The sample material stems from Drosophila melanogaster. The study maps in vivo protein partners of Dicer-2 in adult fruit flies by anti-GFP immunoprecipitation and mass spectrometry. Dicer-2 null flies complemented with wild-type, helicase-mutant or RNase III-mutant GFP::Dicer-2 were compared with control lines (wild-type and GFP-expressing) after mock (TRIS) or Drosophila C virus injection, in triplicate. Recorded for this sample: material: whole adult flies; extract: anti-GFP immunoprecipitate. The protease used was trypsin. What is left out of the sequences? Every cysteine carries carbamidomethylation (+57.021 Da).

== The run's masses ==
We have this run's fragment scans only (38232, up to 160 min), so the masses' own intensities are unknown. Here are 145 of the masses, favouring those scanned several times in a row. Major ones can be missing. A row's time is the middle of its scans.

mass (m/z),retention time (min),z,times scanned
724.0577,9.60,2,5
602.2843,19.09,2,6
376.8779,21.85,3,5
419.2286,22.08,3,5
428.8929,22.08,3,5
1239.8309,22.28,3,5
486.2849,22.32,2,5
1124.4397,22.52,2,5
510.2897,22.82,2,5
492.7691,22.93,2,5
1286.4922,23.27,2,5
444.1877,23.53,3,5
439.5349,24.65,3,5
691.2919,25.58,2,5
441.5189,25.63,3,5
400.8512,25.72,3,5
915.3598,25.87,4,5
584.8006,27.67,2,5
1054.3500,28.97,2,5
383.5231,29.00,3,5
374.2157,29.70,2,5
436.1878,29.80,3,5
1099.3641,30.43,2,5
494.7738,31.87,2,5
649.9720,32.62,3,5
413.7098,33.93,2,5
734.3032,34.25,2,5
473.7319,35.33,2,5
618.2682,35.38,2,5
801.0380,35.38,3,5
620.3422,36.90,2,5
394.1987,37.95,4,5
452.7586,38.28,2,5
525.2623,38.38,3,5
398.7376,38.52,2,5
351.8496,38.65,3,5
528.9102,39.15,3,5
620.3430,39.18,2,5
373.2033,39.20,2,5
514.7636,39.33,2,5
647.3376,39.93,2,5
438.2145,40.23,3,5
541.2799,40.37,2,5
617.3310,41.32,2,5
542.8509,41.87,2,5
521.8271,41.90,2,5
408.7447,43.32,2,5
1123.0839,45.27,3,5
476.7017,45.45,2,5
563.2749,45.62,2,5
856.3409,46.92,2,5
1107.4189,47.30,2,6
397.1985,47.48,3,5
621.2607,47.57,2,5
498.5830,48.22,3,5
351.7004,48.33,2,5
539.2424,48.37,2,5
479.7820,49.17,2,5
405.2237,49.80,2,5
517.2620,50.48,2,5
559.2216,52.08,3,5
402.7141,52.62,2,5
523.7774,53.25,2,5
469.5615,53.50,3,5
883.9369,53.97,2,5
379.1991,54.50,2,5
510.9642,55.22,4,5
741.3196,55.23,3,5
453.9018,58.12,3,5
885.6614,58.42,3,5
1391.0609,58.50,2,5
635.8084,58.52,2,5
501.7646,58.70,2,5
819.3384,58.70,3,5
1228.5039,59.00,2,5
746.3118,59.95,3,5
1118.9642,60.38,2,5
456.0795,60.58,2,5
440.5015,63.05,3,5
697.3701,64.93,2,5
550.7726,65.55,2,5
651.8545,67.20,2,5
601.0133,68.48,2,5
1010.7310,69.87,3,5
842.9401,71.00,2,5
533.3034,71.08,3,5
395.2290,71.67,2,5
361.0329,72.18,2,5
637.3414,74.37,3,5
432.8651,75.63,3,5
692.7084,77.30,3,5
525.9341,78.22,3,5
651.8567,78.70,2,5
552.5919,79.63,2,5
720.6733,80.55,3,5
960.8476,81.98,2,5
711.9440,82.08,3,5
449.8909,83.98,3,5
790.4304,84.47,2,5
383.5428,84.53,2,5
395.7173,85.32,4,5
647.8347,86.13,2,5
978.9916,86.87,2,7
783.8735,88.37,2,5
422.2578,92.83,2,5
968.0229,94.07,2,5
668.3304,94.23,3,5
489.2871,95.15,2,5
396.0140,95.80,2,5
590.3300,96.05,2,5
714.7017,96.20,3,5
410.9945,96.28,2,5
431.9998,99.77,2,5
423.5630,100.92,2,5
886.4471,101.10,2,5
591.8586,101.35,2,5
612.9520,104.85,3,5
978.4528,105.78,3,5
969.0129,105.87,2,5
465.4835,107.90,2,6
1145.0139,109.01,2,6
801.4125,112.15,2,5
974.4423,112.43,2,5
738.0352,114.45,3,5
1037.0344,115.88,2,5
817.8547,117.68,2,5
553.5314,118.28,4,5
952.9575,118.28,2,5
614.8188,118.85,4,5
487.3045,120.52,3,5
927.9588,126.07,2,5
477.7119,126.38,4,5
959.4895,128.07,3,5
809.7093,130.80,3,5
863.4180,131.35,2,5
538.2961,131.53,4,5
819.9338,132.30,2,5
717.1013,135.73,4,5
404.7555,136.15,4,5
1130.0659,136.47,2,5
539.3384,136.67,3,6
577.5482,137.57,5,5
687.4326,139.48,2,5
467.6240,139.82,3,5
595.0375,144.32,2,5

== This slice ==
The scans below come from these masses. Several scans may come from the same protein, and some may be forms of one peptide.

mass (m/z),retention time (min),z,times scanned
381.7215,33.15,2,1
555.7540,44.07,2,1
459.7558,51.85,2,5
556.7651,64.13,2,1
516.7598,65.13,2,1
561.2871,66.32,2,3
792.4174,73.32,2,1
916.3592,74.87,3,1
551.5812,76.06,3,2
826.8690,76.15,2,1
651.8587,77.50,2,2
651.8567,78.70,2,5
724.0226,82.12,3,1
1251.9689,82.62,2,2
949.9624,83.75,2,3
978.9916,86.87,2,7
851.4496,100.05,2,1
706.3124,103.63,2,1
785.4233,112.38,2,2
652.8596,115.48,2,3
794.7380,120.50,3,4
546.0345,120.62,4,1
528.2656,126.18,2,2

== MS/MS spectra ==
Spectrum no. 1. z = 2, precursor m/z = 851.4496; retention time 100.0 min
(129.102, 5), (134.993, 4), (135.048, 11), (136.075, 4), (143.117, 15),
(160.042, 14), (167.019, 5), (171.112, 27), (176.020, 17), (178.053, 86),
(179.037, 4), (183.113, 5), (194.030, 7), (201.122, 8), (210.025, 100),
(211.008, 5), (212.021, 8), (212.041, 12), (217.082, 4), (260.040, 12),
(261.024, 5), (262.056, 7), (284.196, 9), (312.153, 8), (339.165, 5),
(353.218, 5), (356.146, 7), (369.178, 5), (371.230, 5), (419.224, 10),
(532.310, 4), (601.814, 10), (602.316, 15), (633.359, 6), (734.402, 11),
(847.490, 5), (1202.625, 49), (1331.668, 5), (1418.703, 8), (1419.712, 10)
Proposed peptide: AVLSEPEEITTLSGQK
Reliability: 0.99
Peak identities: 419.224 = y_4; 532.310 = y_5 +L; 633.359 = y_6 +T; 734.402 = y_7 +T; 847.490 = y_8 +I; 1202.625 = y_11 +PEE; 601.814 = y_11 2+; 1331.668 = y_12 +E; 1418.703 = y_13 +S; 171.112 = b_2 +AV; 284.196 = b_3 +L; 371.230 = b_4 +S; 129.102 = y_1-H2O; 353.218 = b_4-H2O; 143.117 = a_2; 356.146 = int EPE; 1419.712 = y_13 13C

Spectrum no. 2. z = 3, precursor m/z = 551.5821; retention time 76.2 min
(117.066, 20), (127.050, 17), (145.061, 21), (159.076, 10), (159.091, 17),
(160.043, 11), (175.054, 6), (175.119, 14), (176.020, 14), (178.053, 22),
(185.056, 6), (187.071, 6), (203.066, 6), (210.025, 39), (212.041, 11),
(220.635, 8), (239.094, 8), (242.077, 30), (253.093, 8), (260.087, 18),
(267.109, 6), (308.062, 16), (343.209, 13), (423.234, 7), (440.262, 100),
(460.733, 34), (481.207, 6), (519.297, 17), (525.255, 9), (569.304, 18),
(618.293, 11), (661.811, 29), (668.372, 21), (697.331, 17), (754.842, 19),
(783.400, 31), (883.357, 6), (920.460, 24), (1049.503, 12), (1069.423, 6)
Proposed peptide: GSDASWEHDVEPPAR
Reliability: 0.99
Peak identities: 175.119 = y_1 +R; 343.209 = y_3 +PA; 440.262 = y_4 +P; 220.635 = y_4 2+; 569.304 = y_5 +E; 668.372 = y_6 +V; 783.400 = y_7 +D; 920.460 = y_8 +H; 460.733 = y_8 2+; 1049.503 = y_9 +E; 525.255 = y_9 2+; 618.293 = y_10 2+ +W; 661.811 = y_11 2+ +S; 697.331 = y_12 2+ +A; 754.842 = y_13 2+ +D; 145.061 = b_2 +GS; 260.087 = b_3 +D; 423.234 = y_4-NH3; 127.050 = b_2-H2O; 242.077 = b_3-H2O; 117.066 = a_2; 159.076 = int AS; 185.056 = int SD-H2O; 187.071 = int DA; 203.066 = int SD; 253.093 = int HD; 267.109 = int EH; 481.207 = int EHDV; 159.091 = W immonium

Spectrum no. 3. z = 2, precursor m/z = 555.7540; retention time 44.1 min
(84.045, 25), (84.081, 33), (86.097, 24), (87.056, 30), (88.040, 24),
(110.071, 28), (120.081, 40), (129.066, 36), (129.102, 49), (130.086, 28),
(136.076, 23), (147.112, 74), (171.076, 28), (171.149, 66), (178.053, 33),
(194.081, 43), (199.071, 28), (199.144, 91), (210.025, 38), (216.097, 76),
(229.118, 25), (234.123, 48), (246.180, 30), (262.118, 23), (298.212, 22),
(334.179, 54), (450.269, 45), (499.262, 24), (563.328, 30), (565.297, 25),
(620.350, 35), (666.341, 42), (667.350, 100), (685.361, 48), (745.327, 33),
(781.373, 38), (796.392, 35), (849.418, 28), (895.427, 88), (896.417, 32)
Proposed peptide: TNNDTDGFVK
Reliability: 0.90
Peak identities: 147.112 = y_1 +K; 246.180 = y_2 +V; 450.269 = y_4 +GF; 565.297 = y_5 +D; 666.341 = y_6 +T; 781.373 = y_7 +D; 216.097 = b_2 +TN; 129.102 = y_1-H2O; 130.086 = y_1-NH3; 199.071 = b_2-NH3; 84.081 = K-NH3 immonium; 87.056 = N immonium; 88.040 = D immonium; 120.081 = F immonium

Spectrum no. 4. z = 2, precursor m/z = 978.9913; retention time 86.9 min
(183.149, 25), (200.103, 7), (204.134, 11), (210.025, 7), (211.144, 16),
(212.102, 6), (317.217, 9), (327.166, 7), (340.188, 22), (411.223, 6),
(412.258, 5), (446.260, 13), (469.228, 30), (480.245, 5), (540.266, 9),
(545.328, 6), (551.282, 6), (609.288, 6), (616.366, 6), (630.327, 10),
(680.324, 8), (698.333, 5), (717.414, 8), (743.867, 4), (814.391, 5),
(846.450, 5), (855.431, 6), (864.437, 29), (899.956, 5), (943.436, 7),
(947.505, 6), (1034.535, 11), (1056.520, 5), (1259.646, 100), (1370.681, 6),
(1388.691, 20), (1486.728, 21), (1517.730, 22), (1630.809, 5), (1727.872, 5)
Proposed peptide: ASAPIEEPQSTETAVELGK
Reliability: 0.99
Peak identities: 204.134 = y_2 +GK; 317.217 = y_3 +L; 446.260 = y_4 +E; 545.328 = y_5 +V; 616.366 = y_6 +A; 717.414 = y_7 +T; 846.450 = y_8 +E; 947.505 = y_9 +T; 1034.535 = y_10 +S; 1259.646 = y_12 +PQ; 630.327 = y_12 2+; 1388.691 = y_13 +E; 1517.730 = y_14 +E; 1630.809 = y_15 +I; 1727.872 = y_16 +P; 864.437 = y_16 2+; 899.956 = y_17 2+ +A; 327.166 = b_4; 698.333 = b_7 +IEE; 1370.681 = y_13-H2O; 855.431 = y_16-H2O 2+; 212.102 = b_3-H2O; 551.282 = b_6-H2O; 680.324 = b_7-H2O; 183.149 = int PI-CO; 211.144 = int PI; 340.188 = int PIE; 411.223 = int APIE; 469.228 = int PIEE

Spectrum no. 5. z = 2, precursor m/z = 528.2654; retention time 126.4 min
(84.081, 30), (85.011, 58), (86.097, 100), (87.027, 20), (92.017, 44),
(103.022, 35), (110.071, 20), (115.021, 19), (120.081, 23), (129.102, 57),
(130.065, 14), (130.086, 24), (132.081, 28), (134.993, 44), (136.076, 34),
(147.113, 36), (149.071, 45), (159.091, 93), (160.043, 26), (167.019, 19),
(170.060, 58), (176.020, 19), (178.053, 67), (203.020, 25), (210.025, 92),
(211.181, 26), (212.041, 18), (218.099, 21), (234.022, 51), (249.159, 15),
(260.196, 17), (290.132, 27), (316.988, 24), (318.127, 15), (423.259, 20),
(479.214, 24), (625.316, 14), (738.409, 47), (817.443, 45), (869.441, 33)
Proposed peptide: WMLSDYIK
Reliability: 0.99
Peak identities: 147.113 = y_1 +K; 260.196 = y_2 +I; 423.259 = y_3 +Y; 625.316 = y_5 +SD; 738.409 = y_6 +L; 869.441 = y_7 +M; 318.127 = b_2 +WM; 129.102 = y_1-H2O; 130.086 = y_1-NH3; 290.132 = a_2; 479.214 = int LSDY; 84.081 = K-NH3 immonium; 86.097 = L/I immonium; 136.076 = Y immonium; 159.091 = W immonium

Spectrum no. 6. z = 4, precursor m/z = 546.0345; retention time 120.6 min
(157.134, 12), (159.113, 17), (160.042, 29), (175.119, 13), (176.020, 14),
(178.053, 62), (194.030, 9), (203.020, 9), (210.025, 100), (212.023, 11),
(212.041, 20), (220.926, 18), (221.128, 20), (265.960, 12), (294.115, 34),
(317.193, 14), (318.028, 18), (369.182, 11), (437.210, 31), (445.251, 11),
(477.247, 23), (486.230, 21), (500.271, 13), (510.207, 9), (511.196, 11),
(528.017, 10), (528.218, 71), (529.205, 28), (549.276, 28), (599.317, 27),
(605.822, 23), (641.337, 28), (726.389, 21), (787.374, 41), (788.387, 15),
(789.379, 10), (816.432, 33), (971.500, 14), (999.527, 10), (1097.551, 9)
Proposed peptide: VRDDLMGLAIGSHGSNIQAAR
Reliability: 0.99
Peak identities: 175.119 = y_1 +R; 317.193 = y_3 +AA; 445.251 = y_4 +Q; 816.432 = y_8; 477.247 = y_9 2+ +H; 1097.551 = y_11 +GS; 549.276 = y_11 2+; 605.822 = y_12 2+ +I; 641.337 = y_13 2+ +A; 726.389 = y_15 2+ +GL; 486.230 = b_4; 599.317 = b_5 +L; 787.374 = b_7 +MG; 971.500 = b_9 +LA

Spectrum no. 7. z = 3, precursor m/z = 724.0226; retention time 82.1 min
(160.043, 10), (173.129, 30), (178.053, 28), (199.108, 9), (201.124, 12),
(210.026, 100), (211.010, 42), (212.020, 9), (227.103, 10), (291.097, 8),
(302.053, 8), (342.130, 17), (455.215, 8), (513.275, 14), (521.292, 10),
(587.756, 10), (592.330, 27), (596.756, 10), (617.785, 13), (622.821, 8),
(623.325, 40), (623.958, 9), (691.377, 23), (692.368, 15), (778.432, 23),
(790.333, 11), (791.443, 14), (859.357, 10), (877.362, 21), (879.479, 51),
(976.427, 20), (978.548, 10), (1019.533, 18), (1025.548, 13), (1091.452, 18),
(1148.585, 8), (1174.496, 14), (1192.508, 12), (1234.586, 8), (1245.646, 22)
Proposed peptide: DRTNSTDSVDTVTSVATTATK
Reliability: 0.90
Peak identities: 521.292 = y_5; 592.330 = y_6 +A; 778.432 = y_8 +SV; 879.479 = y_9 +T; 978.548 = y_10 +V; 790.333 = b_7; 877.362 = b_8 +S; 976.427 = b_9 +V; 1091.452 = b_10 +D; 1192.508 = b_11 +T; 596.756 = b_11 2+; 859.357 = b_8-H2O; 1174.496 = b_11-H2O; 587.756 = b_11-H2O 2+

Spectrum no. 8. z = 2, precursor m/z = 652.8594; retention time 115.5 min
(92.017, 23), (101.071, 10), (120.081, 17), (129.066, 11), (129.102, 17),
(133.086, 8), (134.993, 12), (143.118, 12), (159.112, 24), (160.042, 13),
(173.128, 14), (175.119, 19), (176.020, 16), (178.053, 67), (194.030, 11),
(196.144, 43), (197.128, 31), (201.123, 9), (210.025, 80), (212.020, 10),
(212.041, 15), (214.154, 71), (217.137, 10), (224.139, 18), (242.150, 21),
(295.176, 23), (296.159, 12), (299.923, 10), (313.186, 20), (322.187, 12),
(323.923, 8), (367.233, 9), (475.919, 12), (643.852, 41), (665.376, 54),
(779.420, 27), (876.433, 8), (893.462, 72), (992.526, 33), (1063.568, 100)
Proposed peptide: QIAVNNPFVFR
Reliability: 0.99
Peak identities: 175.119 = y_1 +R; 322.187 = y_2 +F; 665.376 = y_5 +PFV; 779.420 = y_6 +N; 893.462 = y_7 +N; 992.526 = y_8 +V; 1063.568 = y_9 +A; 242.150 = b_2 +QI; 313.186 = b_3 +A; 876.433 = y_7-NH3; 224.139 = b_2-H2O; 295.176 = b_3-H2O; 296.159 = b_3-NH3; 101.071 = a_1; 214.154 = a_2; 643.852 = p-H2O 2+; 120.081 = F immonium

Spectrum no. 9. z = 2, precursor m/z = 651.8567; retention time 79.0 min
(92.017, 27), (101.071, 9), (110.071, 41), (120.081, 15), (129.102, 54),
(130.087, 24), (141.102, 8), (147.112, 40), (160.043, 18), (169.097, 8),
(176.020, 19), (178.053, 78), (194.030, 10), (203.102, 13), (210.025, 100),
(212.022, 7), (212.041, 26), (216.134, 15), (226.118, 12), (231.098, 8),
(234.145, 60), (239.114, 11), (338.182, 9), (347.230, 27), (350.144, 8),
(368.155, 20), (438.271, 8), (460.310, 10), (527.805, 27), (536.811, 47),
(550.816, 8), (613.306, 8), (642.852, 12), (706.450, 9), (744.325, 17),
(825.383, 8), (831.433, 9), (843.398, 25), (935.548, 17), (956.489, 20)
Proposed peptide: TEHTQFVILSK
Reliability: 0.99
Peak identities: 147.112 = y_1 +K; 234.145 = y_2 +S; 347.230 = y_3 +L; 460.310 = y_4 +I; 706.450 = y_6 +FV; 935.548 = y_8 +TQ; 536.811 = y_9 2+ +H; 231.098 = b_2 +TE; 368.155 = b_3 +H; 744.325 = b_6 +TQF; 843.398 = b_7 +V; 956.489 = b_8 +I; 129.102 = y_1-H2O; 130.087 = y_1-NH3; 216.134 = y_2-H2O; 527.805 = y_9-H2O 2+; 350.144 = b_3-H2O; 825.383 = b_7-H2O; 203.102 = a_2; 642.852 = p-H2O 2+; 239.114 = int HT; 101.071 = Q immonium; 110.071 = H immonium; 120.081 = F immonium

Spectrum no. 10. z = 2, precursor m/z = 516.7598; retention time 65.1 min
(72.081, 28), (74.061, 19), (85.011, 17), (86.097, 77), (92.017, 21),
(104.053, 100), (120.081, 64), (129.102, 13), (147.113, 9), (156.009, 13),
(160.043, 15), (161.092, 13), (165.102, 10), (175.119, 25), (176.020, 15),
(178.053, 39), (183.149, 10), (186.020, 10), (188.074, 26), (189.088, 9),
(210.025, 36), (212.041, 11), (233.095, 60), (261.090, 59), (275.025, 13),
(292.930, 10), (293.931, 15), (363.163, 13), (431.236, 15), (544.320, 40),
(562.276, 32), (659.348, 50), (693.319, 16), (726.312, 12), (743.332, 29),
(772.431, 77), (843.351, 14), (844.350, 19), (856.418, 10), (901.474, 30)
Proposed peptide: MEIDQQLR
Reliability: 0.99
Peak identities: 175.119 = y_1 +R; 544.320 = y_4 +QQL; 659.348 = y_5 +D; 772.431 = y_6 +I; 901.474 = y_7 +E; 261.090 = b_2 +ME; 233.095 = a_2; 86.097 = L/I immonium; 104.053 = M immonium

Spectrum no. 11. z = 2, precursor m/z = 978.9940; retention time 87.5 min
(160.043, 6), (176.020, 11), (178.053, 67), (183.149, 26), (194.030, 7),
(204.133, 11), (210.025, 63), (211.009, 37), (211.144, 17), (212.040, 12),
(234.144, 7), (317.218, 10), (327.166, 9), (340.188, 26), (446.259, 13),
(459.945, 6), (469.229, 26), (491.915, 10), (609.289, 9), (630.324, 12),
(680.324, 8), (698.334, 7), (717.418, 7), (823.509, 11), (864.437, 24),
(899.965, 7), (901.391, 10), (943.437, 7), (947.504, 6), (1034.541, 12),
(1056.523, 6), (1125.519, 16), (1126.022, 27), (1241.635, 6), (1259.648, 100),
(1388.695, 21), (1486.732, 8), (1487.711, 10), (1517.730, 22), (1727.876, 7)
The same precursor as scan 4. Shared peaks include that scan's y_10, y_12, y_12 2+, y_13, y_14, y_16, y_16 2+ and y_17 2+.
Proposed peptide: ASAPIEEPQSTETAVELGK
Reliability: 0.99
Peak identities: 204.133 = y_2 +GK; 317.218 = y_3 +L; 446.259 = y_4 +E; 717.418 = y_7 +TAV; 947.504 = y_9 +TE; 1034.541 = y_10 +S; 1259.648 = y_12 +PQ; 630.324 = y_12 2+; 1388.695 = y_13 +E; 1517.730 = y_14 +E; 1727.876 = y_16 +PI; 864.437 = y_16 2+; 899.965 = y_17 2+ +A; 327.166 = b_4; 698.334 = b_7 +IEE; 1241.635 = y_12-H2O; 680.324 = b_7-H2O; 340.188 = int PIE; 469.229 = int PIEE

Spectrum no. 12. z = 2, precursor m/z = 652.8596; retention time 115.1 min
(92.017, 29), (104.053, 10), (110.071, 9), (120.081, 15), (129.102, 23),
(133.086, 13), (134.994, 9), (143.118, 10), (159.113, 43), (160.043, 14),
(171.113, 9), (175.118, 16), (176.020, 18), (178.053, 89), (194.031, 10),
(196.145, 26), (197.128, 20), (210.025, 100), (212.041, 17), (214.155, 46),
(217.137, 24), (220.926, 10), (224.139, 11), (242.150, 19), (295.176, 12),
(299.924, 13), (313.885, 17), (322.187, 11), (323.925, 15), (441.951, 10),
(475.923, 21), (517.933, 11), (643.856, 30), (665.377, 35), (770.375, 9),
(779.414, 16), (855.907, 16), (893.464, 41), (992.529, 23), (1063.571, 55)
The same precursor as scan 8 and at about the same time. The peaks in common include that scan's b_2, y_1, y_2, y_5, y_6, y_7, y_8 and y_9.
Proposed peptide: QIAVNNPFVFR
Reliability: 0.99
Peak identities: 175.118 = y_1 +R; 322.187 = y_2 +F; 665.377 = y_5 +PFV; 779.414 = y_6 +N; 893.464 = y_7 +N; 992.529 = y_8 +V; 1063.571 = y_9 +A; 242.150 = b_2 +QI; 224.139 = b_2-H2O; 295.176 = b_3-H2O; 214.155 = a_2; 643.856 = p-H2O 2+; 120.081 = F immonium

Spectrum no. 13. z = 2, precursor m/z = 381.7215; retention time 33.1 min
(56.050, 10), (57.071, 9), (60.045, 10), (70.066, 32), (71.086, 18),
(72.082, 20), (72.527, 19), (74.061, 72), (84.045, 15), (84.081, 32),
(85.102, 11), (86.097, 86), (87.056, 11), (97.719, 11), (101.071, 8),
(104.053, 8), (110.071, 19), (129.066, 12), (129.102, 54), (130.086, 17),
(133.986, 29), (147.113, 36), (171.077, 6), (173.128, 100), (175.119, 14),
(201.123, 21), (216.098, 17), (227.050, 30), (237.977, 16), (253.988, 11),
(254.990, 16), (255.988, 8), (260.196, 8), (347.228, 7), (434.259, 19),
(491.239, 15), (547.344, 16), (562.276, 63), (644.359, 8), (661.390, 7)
Proposed peptide: TNLSSIK
Reliability: 0.99
Peak identities: 147.113 = y_1 +K; 260.196 = y_2 +I; 347.228 = y_3 +S; 434.259 = y_4 +S; 547.344 = y_5 +L; 661.390 = y_6 +N; 216.098 = b_2 +TN; 129.102 = y_1-H2O; 130.086 = y_1-NH3; 644.359 = y_6-NH3; 74.061 = a_1; 60.045 = S immonium; 84.081 = K-NH3 immonium; 86.097 = L/I immonium; 87.056 = N immonium

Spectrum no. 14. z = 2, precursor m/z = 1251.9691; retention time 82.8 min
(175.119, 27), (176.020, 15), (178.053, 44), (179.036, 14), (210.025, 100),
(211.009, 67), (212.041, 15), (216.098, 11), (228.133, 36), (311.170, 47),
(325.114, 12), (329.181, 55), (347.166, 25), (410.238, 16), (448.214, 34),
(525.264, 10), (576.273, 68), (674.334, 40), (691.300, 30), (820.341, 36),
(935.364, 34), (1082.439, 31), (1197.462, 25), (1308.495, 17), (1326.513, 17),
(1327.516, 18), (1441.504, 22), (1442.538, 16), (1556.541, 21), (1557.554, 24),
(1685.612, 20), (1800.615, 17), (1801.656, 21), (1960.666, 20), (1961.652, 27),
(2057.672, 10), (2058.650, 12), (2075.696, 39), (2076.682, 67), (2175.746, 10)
Proposed peptide: INTVDCDEDDEDFDEDGATGDR
Reliability: 0.99
Peak identities: 175.119 = y_1 +R; 347.166 = y_3 +GD; 448.214 = y_4 +T; 576.273 = y_6 +GA; 691.300 = y_7 +D; 820.341 = y_8 +E; 935.364 = y_9 +D; 1082.439 = y_10 +F; 1197.462 = y_11 +D; 1326.513 = y_12 +E; 1556.541 = y_14 +DD; 1685.612 = y_15 +E; 1800.615 = y_16 +D; 1960.666 = y_17 +C; 2075.696 = y_18 +D; 228.133 = b_2 +IN; 329.181 = b_3 +T; 1308.495 = y_12-H2O; 2057.672 = y_18-H2O; 2058.650 = y_18-NH3; 311.170 = b_3-H2O; 410.238 = b_4-H2O; 525.264 = b_5-H2O; 216.098 = int NT; 1327.516 = y_12 13C; 1557.554 = y_14 13C; 2076.682 = y_18 13C

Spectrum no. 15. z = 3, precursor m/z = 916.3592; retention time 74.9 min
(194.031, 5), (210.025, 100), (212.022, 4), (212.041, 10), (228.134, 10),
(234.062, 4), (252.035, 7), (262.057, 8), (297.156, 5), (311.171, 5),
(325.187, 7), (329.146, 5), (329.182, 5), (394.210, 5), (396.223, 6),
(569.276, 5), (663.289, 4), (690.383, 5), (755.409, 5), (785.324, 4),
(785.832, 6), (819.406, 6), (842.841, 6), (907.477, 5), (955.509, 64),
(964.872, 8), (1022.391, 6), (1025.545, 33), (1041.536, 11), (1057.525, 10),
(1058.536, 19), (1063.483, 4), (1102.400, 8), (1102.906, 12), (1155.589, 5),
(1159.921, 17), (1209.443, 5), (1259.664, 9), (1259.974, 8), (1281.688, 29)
Proposed peptide: INTVDCDEDDEDFDEDGATGDRSR at M+1
Reliability: 0.90
Peak identities: 819.406 = y_8; 1063.483 = y_10 +ED; 663.289 = y_12 2+ +FD; 785.324 = y_14 2+ +ED; 842.841 = y_15 2+ +D; 964.872 = y_17 2+ +ED; 1022.391 = y_18 2+ +D; 1102.400 = y_19 2+ +C; 1159.921 = y_20 2+ +D; 1209.443 = y_21 2+ +V; 1259.974 = y_22 2+ +T; 228.134 = b_2 +IN; 329.182 = b_3 +T; 311.171 = b_3-H2O; 785.832 = y_14 2+ 13C; 1102.906 = y_19 2+ 13C

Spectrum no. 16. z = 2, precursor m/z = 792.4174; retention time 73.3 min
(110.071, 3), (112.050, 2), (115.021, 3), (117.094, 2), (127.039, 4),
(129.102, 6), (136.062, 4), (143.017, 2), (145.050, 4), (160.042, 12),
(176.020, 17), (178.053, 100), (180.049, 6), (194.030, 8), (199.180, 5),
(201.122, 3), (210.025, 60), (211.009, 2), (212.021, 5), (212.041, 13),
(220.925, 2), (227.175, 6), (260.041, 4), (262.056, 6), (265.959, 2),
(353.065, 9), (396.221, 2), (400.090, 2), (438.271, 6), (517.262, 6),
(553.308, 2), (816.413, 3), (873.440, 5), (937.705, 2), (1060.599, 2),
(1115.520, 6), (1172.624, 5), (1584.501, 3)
Proposed peptide: LILEGANGPTTPSGEK
Reliability: 0.90
Peak identities: 517.262 = y_5; 816.413 = y_8 +PTT; 873.440 = y_9 +G; 1115.520 = y_12 +GAN; 227.175 = b_2 +LI; 129.102 = y_1-H2O; 199.180 = a_2

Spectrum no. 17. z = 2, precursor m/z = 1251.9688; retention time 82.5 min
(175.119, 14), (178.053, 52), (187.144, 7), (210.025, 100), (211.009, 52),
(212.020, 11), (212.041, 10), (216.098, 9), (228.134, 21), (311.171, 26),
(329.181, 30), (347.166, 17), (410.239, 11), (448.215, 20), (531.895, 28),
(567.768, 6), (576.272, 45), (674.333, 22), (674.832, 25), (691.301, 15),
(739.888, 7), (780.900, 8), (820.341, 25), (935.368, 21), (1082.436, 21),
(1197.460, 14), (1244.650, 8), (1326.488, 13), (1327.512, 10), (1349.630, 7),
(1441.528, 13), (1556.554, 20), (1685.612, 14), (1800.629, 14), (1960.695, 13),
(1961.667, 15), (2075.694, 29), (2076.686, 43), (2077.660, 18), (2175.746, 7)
Same precursor as scan 14 and at about the same time. Shared peaks include that scan's y_9, y_10, y_11, y_12, y_14, y_15, y_16 and y_18.
Proposed peptide: INTVDCDEDDEDFDEDGATGDR
Reliability: 0.99
Peak identities: 175.119 = y_1 +R; 347.166 = y_3 +GD; 448.215 = y_4 +T; 576.272 = y_6 +GA; 691.301 = y_7 +D; 820.341 = y_8 +E; 935.368 = y_9 +D; 1082.436 = y_10 +F; 1197.460 = y_11 +D; 1326.488 = y_12 +E; 1441.528 = y_13 +D; 1556.554 = y_14 +D; 1685.612 = y_15 +E; 1800.629 = y_16 +D; 2075.694 = y_18 +DC; 228.134 = b_2 +IN; 329.181 = b_3 +T; 311.171 = b_3-H2O; 410.239 = b_4-H2O; 216.098 = int NT; 2076.686 = y_18 13C

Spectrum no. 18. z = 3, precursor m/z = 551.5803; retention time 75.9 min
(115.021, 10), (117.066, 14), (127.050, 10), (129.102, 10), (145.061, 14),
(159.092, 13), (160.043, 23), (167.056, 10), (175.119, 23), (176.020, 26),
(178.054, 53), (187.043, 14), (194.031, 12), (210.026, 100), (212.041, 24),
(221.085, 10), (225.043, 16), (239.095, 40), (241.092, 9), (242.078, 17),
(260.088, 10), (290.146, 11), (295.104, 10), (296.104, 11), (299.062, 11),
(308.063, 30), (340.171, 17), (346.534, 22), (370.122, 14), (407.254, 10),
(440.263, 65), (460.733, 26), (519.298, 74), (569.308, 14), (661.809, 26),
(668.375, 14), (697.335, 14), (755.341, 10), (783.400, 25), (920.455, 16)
Same precursor as scan 2 and at about the same time. Recurring here: scan 2's y_4, y_5, y_6, y_7, y_8, y_8 2+, y_11 2+ and y_12 2+.
Proposed peptide: GSDASWEHDVEPPAR
Reliability: 0.99
Peak identities: 175.119 = y_1 +R; 440.263 = y_4 +PPA; 569.308 = y_5 +E; 668.375 = y_6 +V; 783.400 = y_7 +D; 920.455 = y_8 +H; 460.733 = y_8 2+; 661.809 = y_11 2+ +SWE; 697.335 = y_12 2+ +A; 145.061 = b_2 +GS; 260.088 = b_3 +D; 127.050 = b_2-H2O; 242.078 = b_3-H2O; 117.066 = a_2; 159.092 = W immonium

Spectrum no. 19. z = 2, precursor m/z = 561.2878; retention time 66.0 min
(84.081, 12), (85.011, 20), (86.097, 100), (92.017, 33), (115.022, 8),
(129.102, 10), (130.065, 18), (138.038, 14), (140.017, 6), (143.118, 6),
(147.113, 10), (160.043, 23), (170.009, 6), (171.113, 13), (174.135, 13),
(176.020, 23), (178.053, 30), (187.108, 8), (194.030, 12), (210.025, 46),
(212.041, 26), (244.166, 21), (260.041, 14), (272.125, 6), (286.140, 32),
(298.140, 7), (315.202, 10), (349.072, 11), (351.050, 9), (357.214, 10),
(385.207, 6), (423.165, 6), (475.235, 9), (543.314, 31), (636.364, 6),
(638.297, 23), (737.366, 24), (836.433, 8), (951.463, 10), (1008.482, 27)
Proposed peptide: IGDVVYCAPK
Reliability: 0.99
Peak identities: 147.113 = y_1 +K; 244.166 = y_2 +P; 315.202 = y_3 +A; 475.235 = y_4 +C; 638.297 = y_5 +Y; 737.366 = y_6 +V; 836.433 = y_7 +V; 951.463 = y_8 +D; 1008.482 = y_9 +G; 171.113 = b_2 +IG; 286.140 = b_3 +D; 385.207 = b_4 +V; 129.102 = y_1-H2O; 143.118 = a_2; 357.214 = a_4; 272.125 = int GDV; 84.081 = K-NH3 immonium; 86.097 = L/I immonium

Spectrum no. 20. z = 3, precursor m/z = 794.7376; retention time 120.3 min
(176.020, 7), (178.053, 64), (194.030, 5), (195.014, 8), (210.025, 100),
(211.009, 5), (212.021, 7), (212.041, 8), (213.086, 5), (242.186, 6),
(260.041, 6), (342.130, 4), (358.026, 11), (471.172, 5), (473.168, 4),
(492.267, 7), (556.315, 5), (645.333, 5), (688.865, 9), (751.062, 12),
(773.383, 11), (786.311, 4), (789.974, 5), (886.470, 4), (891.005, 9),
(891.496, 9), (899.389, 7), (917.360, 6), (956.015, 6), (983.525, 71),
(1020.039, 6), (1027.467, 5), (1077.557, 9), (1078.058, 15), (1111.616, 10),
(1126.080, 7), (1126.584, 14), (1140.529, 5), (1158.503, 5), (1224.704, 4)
Proposed peptide: MPDEESDLLQIKPLGAGQEVGR
Reliability: 0.99
Peak identities: 645.333 = y_6; 773.383 = y_8 +GA; 886.470 = y_9 +L; 983.525 = y_10 +P; 492.267 = y_10 2+; 1111.616 = y_11 +K; 556.315 = y_11 2+; 1224.704 = y_12 +I; 789.974 = y_15 2+ +LLQ; 891.005 = y_17 2+ +SD; 1020.039 = y_19 2+ +EE; 1077.557 = y_20 2+ +D; 1126.080 = y_21 2+ +P; 473.168 = b_4; 917.360 = b_8; 1158.503 = b_10 +LQ; 342.130 = int PDE; 471.172 = int PDEE; 1078.058 = y_20 2+ 13C; 1126.584 = y_21 2+ 13C

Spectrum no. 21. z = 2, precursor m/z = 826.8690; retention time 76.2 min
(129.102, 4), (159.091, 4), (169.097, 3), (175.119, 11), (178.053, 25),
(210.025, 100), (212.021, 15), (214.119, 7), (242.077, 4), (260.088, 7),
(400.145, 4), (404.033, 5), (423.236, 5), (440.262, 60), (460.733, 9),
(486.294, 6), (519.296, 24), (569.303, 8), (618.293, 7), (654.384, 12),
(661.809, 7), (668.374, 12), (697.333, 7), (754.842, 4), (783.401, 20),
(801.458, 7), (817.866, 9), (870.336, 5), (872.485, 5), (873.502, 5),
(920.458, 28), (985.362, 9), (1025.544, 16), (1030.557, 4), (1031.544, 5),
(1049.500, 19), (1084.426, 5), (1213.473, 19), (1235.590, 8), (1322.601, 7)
The same neutral mass as scan 2, in a different charge state and at about the same time. Shared peaks include that scan's y_7, y_8, y_8 2+, y_9, y_10 2+, y_11 2+, y_12 2+ and y_13 2+.
Proposed peptide: GSDASWEHDVEPPAR
Reliability: 0.99
Peak identities: 175.119 = y_1 +R; 440.262 = y_4 +PPA; 569.303 = y_5 +E; 668.374 = y_6 +V; 783.401 = y_7 +D; 920.458 = y_8 +H; 460.733 = y_8 2+; 1049.500 = y_9 +E; 1235.590 = y_10 +W; 618.293 = y_10 2+; 1322.601 = y_11 +S; 661.809 = y_11 2+; 697.333 = y_12 2+ +A; 754.842 = y_13 2+ +D; 260.088 = b_3 +GSD; 870.336 = b_8; 985.362 = b_9 +D; 1084.426 = b_10 +V; 1213.473 = b_11 +E; 423.236 = y_4-NH3; 242.077 = b_3-H2O; 400.145 = b_5-H2O; 817.866 = p-H2O 2+; 169.097 = int PA; 159.091 = W immonium

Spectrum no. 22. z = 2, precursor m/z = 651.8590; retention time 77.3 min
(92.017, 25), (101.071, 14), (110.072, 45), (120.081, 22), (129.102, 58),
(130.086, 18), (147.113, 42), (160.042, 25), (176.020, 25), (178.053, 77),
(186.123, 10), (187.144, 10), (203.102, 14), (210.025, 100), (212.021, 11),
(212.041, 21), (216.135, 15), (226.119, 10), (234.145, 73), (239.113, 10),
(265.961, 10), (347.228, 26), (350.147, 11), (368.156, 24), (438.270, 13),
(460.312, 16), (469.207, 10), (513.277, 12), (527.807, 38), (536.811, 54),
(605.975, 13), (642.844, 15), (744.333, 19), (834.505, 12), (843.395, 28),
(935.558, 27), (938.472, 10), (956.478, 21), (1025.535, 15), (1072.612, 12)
Same precursor as scan 9, but 2 min earlier. Recurring here: that scan's b_7, b_8, y_1, y_2, y_3, y_4, y_8 and y_9 2+.
Proposed peptide: TEHTQFVILSK
Reliability: 0.99
Peak identities: 147.113 = y_1 +K; 234.145 = y_2 +S; 347.228 = y_3 +L; 460.312 = y_4 +I; 834.505 = y_7 +QFV; 935.558 = y_8 +T; 1072.612 = y_9 +H; 536.811 = y_9 2+; 368.156 = b_3 +TEH; 469.207 = b_4 +T; 744.333 = b_6 +QF; 843.395 = b_7 +V; 956.478 = b_8 +I; 129.102 = y_1-H2O; 130.086 = y_1-NH3; 216.135 = y_2-H2O; 527.807 = y_9-H2O 2+; 350.147 = b_3-H2O; 938.472 = b_8-H2O; 203.102 = a_2; 642.844 = p-H2O 2+; 239.113 = int HT; 101.071 = Q immonium; 110.072 = H immonium; 120.081 = F immonium

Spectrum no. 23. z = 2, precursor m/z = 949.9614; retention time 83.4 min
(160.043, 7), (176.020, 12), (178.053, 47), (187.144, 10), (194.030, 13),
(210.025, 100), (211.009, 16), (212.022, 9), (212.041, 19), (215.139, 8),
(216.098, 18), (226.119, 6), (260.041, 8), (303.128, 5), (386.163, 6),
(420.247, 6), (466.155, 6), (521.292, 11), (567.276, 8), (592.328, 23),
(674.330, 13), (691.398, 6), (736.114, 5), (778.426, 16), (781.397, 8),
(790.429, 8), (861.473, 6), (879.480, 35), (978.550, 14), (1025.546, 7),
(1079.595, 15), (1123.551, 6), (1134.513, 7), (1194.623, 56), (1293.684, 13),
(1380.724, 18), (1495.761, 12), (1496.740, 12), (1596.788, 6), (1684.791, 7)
Compared with scan 7, this peptide measures about 271.14 Da lighter. Recurring here: that scan's y_5, y_6, y_8, y_9 and y_10.
Proposed peptide: TNSTDSVDTVTSVATTATK
Reliability: 0.99
Peak identities: 420.247 = y_4; 521.292 = y_5 +T; 592.328 = y_6 +A; 691.398 = y_7 +V; 778.426 = y_8 +S; 879.480 = y_9 +T; 978.550 = y_10 +V; 1079.595 = y_11 +T; 1194.623 = y_12 +D; 1293.684 = y_13 +V; 1380.724 = y_14 +S; 1495.761 = y_15 +D; 1596.788 = y_16 +T; 216.098 = b_2 +TN; 303.128 = b_3 +S; 861.473 = y_9-H2O; 386.163 = b_4-H2O

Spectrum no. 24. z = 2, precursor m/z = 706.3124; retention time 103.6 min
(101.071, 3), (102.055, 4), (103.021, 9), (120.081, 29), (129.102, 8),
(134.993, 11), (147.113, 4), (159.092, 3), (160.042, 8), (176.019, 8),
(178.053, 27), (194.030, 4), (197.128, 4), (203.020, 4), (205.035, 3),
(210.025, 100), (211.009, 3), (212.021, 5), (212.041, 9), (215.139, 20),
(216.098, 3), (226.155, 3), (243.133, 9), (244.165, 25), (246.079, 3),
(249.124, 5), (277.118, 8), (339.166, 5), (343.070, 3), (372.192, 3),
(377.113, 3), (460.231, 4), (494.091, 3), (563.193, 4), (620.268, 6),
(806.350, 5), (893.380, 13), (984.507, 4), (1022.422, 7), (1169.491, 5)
Proposed peptide: ELFESWCTDPK
Reliability: 0.99
Peak identities: 147.113 = y_1 +K; 244.165 = y_2 +P; 620.268 = y_5 +CTD; 806.350 = y_6 +W; 893.380 = y_7 +S; 1022.422 = y_8 +E; 1169.491 = y_9 +F; 243.133 = b_2 +EL; 129.102 = y_1-H2O; 226.155 = y_2-H2O; 372.192 = b_3-H2O; 102.055 = a_1; 215.139 = a_2; 377.113 = int CTD; 563.193 = int ESWC; 120.081 = F immonium; 159.092 = W immonium

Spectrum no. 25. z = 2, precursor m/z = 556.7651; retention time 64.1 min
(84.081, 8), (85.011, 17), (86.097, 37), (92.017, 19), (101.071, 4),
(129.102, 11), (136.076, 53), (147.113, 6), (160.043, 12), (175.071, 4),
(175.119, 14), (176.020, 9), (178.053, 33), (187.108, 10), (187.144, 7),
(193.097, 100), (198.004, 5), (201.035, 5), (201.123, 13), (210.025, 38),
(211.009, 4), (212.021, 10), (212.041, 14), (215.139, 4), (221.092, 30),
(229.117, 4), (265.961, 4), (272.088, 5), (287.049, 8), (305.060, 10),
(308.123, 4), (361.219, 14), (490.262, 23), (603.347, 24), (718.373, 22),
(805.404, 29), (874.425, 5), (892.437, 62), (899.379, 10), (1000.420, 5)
Proposed peptide: GYSSDIESVR
Reliability: 0.99
Peak identities: 175.119 = y_1 +R; 361.219 = y_3 +SV; 490.262 = y_4 +E; 603.347 = y_5 +I; 718.373 = y_6 +D; 805.404 = y_7 +S; 892.437 = y_8 +S; 221.092 = b_2 +GY; 308.123 = b_3 +S; 874.425 = y_8-H2O; 193.097 = a_2; 175.071 = int SS; 187.108 = int SV; 201.123 = int DI-CO; 229.117 = int DI; 86.097 = L/I immonium; 136.076 = Y immonium

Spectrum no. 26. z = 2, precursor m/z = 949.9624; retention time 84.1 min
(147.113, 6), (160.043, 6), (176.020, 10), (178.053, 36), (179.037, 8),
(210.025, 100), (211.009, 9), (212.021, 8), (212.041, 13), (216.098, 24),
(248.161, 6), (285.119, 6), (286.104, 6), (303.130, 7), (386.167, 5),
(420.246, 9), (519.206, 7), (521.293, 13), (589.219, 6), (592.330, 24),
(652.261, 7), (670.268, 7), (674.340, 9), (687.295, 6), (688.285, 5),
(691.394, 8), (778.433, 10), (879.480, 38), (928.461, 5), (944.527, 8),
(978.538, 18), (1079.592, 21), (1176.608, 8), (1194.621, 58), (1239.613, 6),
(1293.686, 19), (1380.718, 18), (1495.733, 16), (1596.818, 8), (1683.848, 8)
The same precursor as scan 23. Shared peaks include that scan's y_7, y_8, y_9, y_10, y_11, y_12, y_13 and y_14.
Proposed peptide: TNSTDSVDTVTSVATTATK
Reliability: 0.99
Peak identities: 147.113 = y_1 +K; 248.161 = y_2 +T; 420.246 = y_4 +TA; 521.293 = y_5 +T; 592.330 = y_6 +A; 691.394 = y_7 +V; 778.433 = y_8 +S; 879.480 = y_9 +T; 978.538 = y_10 +V; 1079.592 = y_11 +T; 1194.621 = y_12 +D; 1293.686 = y_13 +V; 1380.718 = y_14 +S; 1683.848 = y_17 +STD; 216.098 = b_2 +TN; 303.130 = b_3 +S; 519.206 = b_5 +TD; 1176.608 = y_12-H2O; 285.119 = b_3-H2O; 286.104 = b_3-NH3; 386.167 = b_4-H2O; 687.295 = b_7-H2O; 688.285 = b_7-NH3

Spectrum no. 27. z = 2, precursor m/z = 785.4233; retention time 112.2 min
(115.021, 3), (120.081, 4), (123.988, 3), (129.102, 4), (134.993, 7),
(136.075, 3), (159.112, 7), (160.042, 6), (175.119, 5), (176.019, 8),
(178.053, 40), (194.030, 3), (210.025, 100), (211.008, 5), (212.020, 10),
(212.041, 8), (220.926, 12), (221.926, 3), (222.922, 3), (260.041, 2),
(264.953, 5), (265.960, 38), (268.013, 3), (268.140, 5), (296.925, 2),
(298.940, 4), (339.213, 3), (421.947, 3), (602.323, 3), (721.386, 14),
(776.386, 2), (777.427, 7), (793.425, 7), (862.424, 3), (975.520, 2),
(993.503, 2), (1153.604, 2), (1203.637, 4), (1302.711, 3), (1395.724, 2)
Proposed peptide: (-17.03)-QRVPITDNFVIER
Reliability: 0.99
Peak identities: 175.119 = y_1 +R; 777.427 = y_6; 993.503 = y_8 +TD; 1203.637 = y_10 +PI; 602.323 = y_10 2+; 1302.711 = y_11 +V; 268.140 = b_2 +(-17.03)-QR; 793.425 = b_7; 1153.604 = b_10 +NFV; 1395.724 = b_12 +IE; 721.386 = y_12-NH3 2+; 776.386 = b_7-NH3; 339.213 = a_3; 120.081 = F immonium

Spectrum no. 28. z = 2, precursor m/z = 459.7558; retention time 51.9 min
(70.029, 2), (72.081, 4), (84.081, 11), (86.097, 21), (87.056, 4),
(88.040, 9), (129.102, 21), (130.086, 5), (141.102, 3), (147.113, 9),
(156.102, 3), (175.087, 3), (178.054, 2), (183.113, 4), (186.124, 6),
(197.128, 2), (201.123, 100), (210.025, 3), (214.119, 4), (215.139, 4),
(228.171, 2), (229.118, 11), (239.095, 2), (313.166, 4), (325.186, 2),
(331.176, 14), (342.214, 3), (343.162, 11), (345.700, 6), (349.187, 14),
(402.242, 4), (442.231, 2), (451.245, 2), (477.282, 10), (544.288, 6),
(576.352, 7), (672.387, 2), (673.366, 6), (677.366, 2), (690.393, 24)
Proposed peptide: unknown

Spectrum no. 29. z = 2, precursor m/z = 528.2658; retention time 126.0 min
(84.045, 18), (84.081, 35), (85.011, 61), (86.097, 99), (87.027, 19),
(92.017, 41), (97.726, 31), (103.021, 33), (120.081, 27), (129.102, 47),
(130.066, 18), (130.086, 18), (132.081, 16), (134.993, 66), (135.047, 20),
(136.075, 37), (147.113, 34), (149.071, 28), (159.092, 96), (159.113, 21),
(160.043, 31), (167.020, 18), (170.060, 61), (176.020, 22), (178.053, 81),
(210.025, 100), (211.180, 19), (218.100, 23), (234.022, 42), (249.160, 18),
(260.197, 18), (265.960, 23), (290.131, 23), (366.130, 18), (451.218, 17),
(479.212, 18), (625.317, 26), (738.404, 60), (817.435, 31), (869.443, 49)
Same precursor as scan 5 and at about the same time. Recurring here: that scan's y_1, y_2, y_5, y_6 and y_7.
Proposed peptide: WMLSDYIK
Reliability: 0.99
Peak identities: 147.113 = y_1 +K; 260.197 = y_2 +I; 625.317 = y_5 +SDY; 738.404 = y_6 +L; 869.443 = y_7 +M; 129.102 = y_1-H2O; 130.086 = y_1-NH3; 290.131 = a_2; 366.130 = int SDY; 479.212 = int LSDY; 84.081 = K-NH3 immonium; 86.097 = L/I immonium; 136.075 = Y immonium; 159.092 = W immonium

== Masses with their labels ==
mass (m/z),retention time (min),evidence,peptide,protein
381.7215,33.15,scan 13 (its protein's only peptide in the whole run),TNLSSIK,Tm1 (rests on one peptide)
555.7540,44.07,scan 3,TNNDTDGFVK,Dld
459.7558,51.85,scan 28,unknown,-
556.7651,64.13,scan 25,GYSSDIESVR,Fmr1
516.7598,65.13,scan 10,MEIDQQLR,Fmr1
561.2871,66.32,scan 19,IGDVVYCAPK,CG10341
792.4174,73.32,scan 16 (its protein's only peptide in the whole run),LILEGANGPTTPSGEK,bb8 (rests on one peptide)
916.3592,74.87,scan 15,INTVDCDEDDEDFDEDGATGDRSR at M+1,CG10341
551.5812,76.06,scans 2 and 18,GSDASWEHDVEPPAR,CG10341
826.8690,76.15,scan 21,GSDASWEHDVEPPAR,CG10341
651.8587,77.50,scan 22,TEHTQFVILSK,CG10341
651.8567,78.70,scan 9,TEHTQFVILSK,CG10341
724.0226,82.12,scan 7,DRTNSTDSVDTVTSVATTATK,CG10341
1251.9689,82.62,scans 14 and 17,INTVDCDEDDEDFDEDGATGDR,CG10341
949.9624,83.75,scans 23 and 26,TNSTDSVDTVTSVATTATK,CG10341
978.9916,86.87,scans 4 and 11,ASAPIEEPQSTETAVELGK,CG10341
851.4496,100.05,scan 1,AVLSEPEEITTLSGQK,Cpsf73
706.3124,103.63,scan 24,ELFESWCTDPK,Cpsf73
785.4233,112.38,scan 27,(-17.03)-QRVPITDNFVIER,RpL7
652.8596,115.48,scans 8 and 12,QIAVNNPFVFR,Cpsf73
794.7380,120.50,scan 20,MPDEESDLLQIKPLGAGQEVGR,Cpsf73
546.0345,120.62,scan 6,VRDDLMGLAIGSHGSNIQAAR,Fmr1
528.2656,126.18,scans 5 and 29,WMLSDYIK,Cpsf73

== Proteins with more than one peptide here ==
- Scans 1, 5, 8, 12, 20, 24 and 29: 5 peptides of Cleavage and polyadenylation specificity factor 73 (Cpsf73, Q9VE51). These scans cover residues 10-31, 111-118, 302-312, 345-355 and 372-387 of its 684 residues.
- Scans 2, 4, 7, 9, 11, 14, 15, 17, 18, 19, 21, 22, 23 and 26: 8 peptides of H/ACA ribonucleoprotein complex non-core subunit NAF1 (CG10341, Q9VJ62). These scans cover residues 11-29, 232-255, 358-378, 384-398 and 422-442 of its 564 residues.
- Scans 6, 10 and 25: 3 peptides of Fragile X messenger ribonucleoprotein 1 homolog (Fmr1, Q9NFU0). These scans cover residues 228-248, 377-384 and 406-415 of its 684 residues.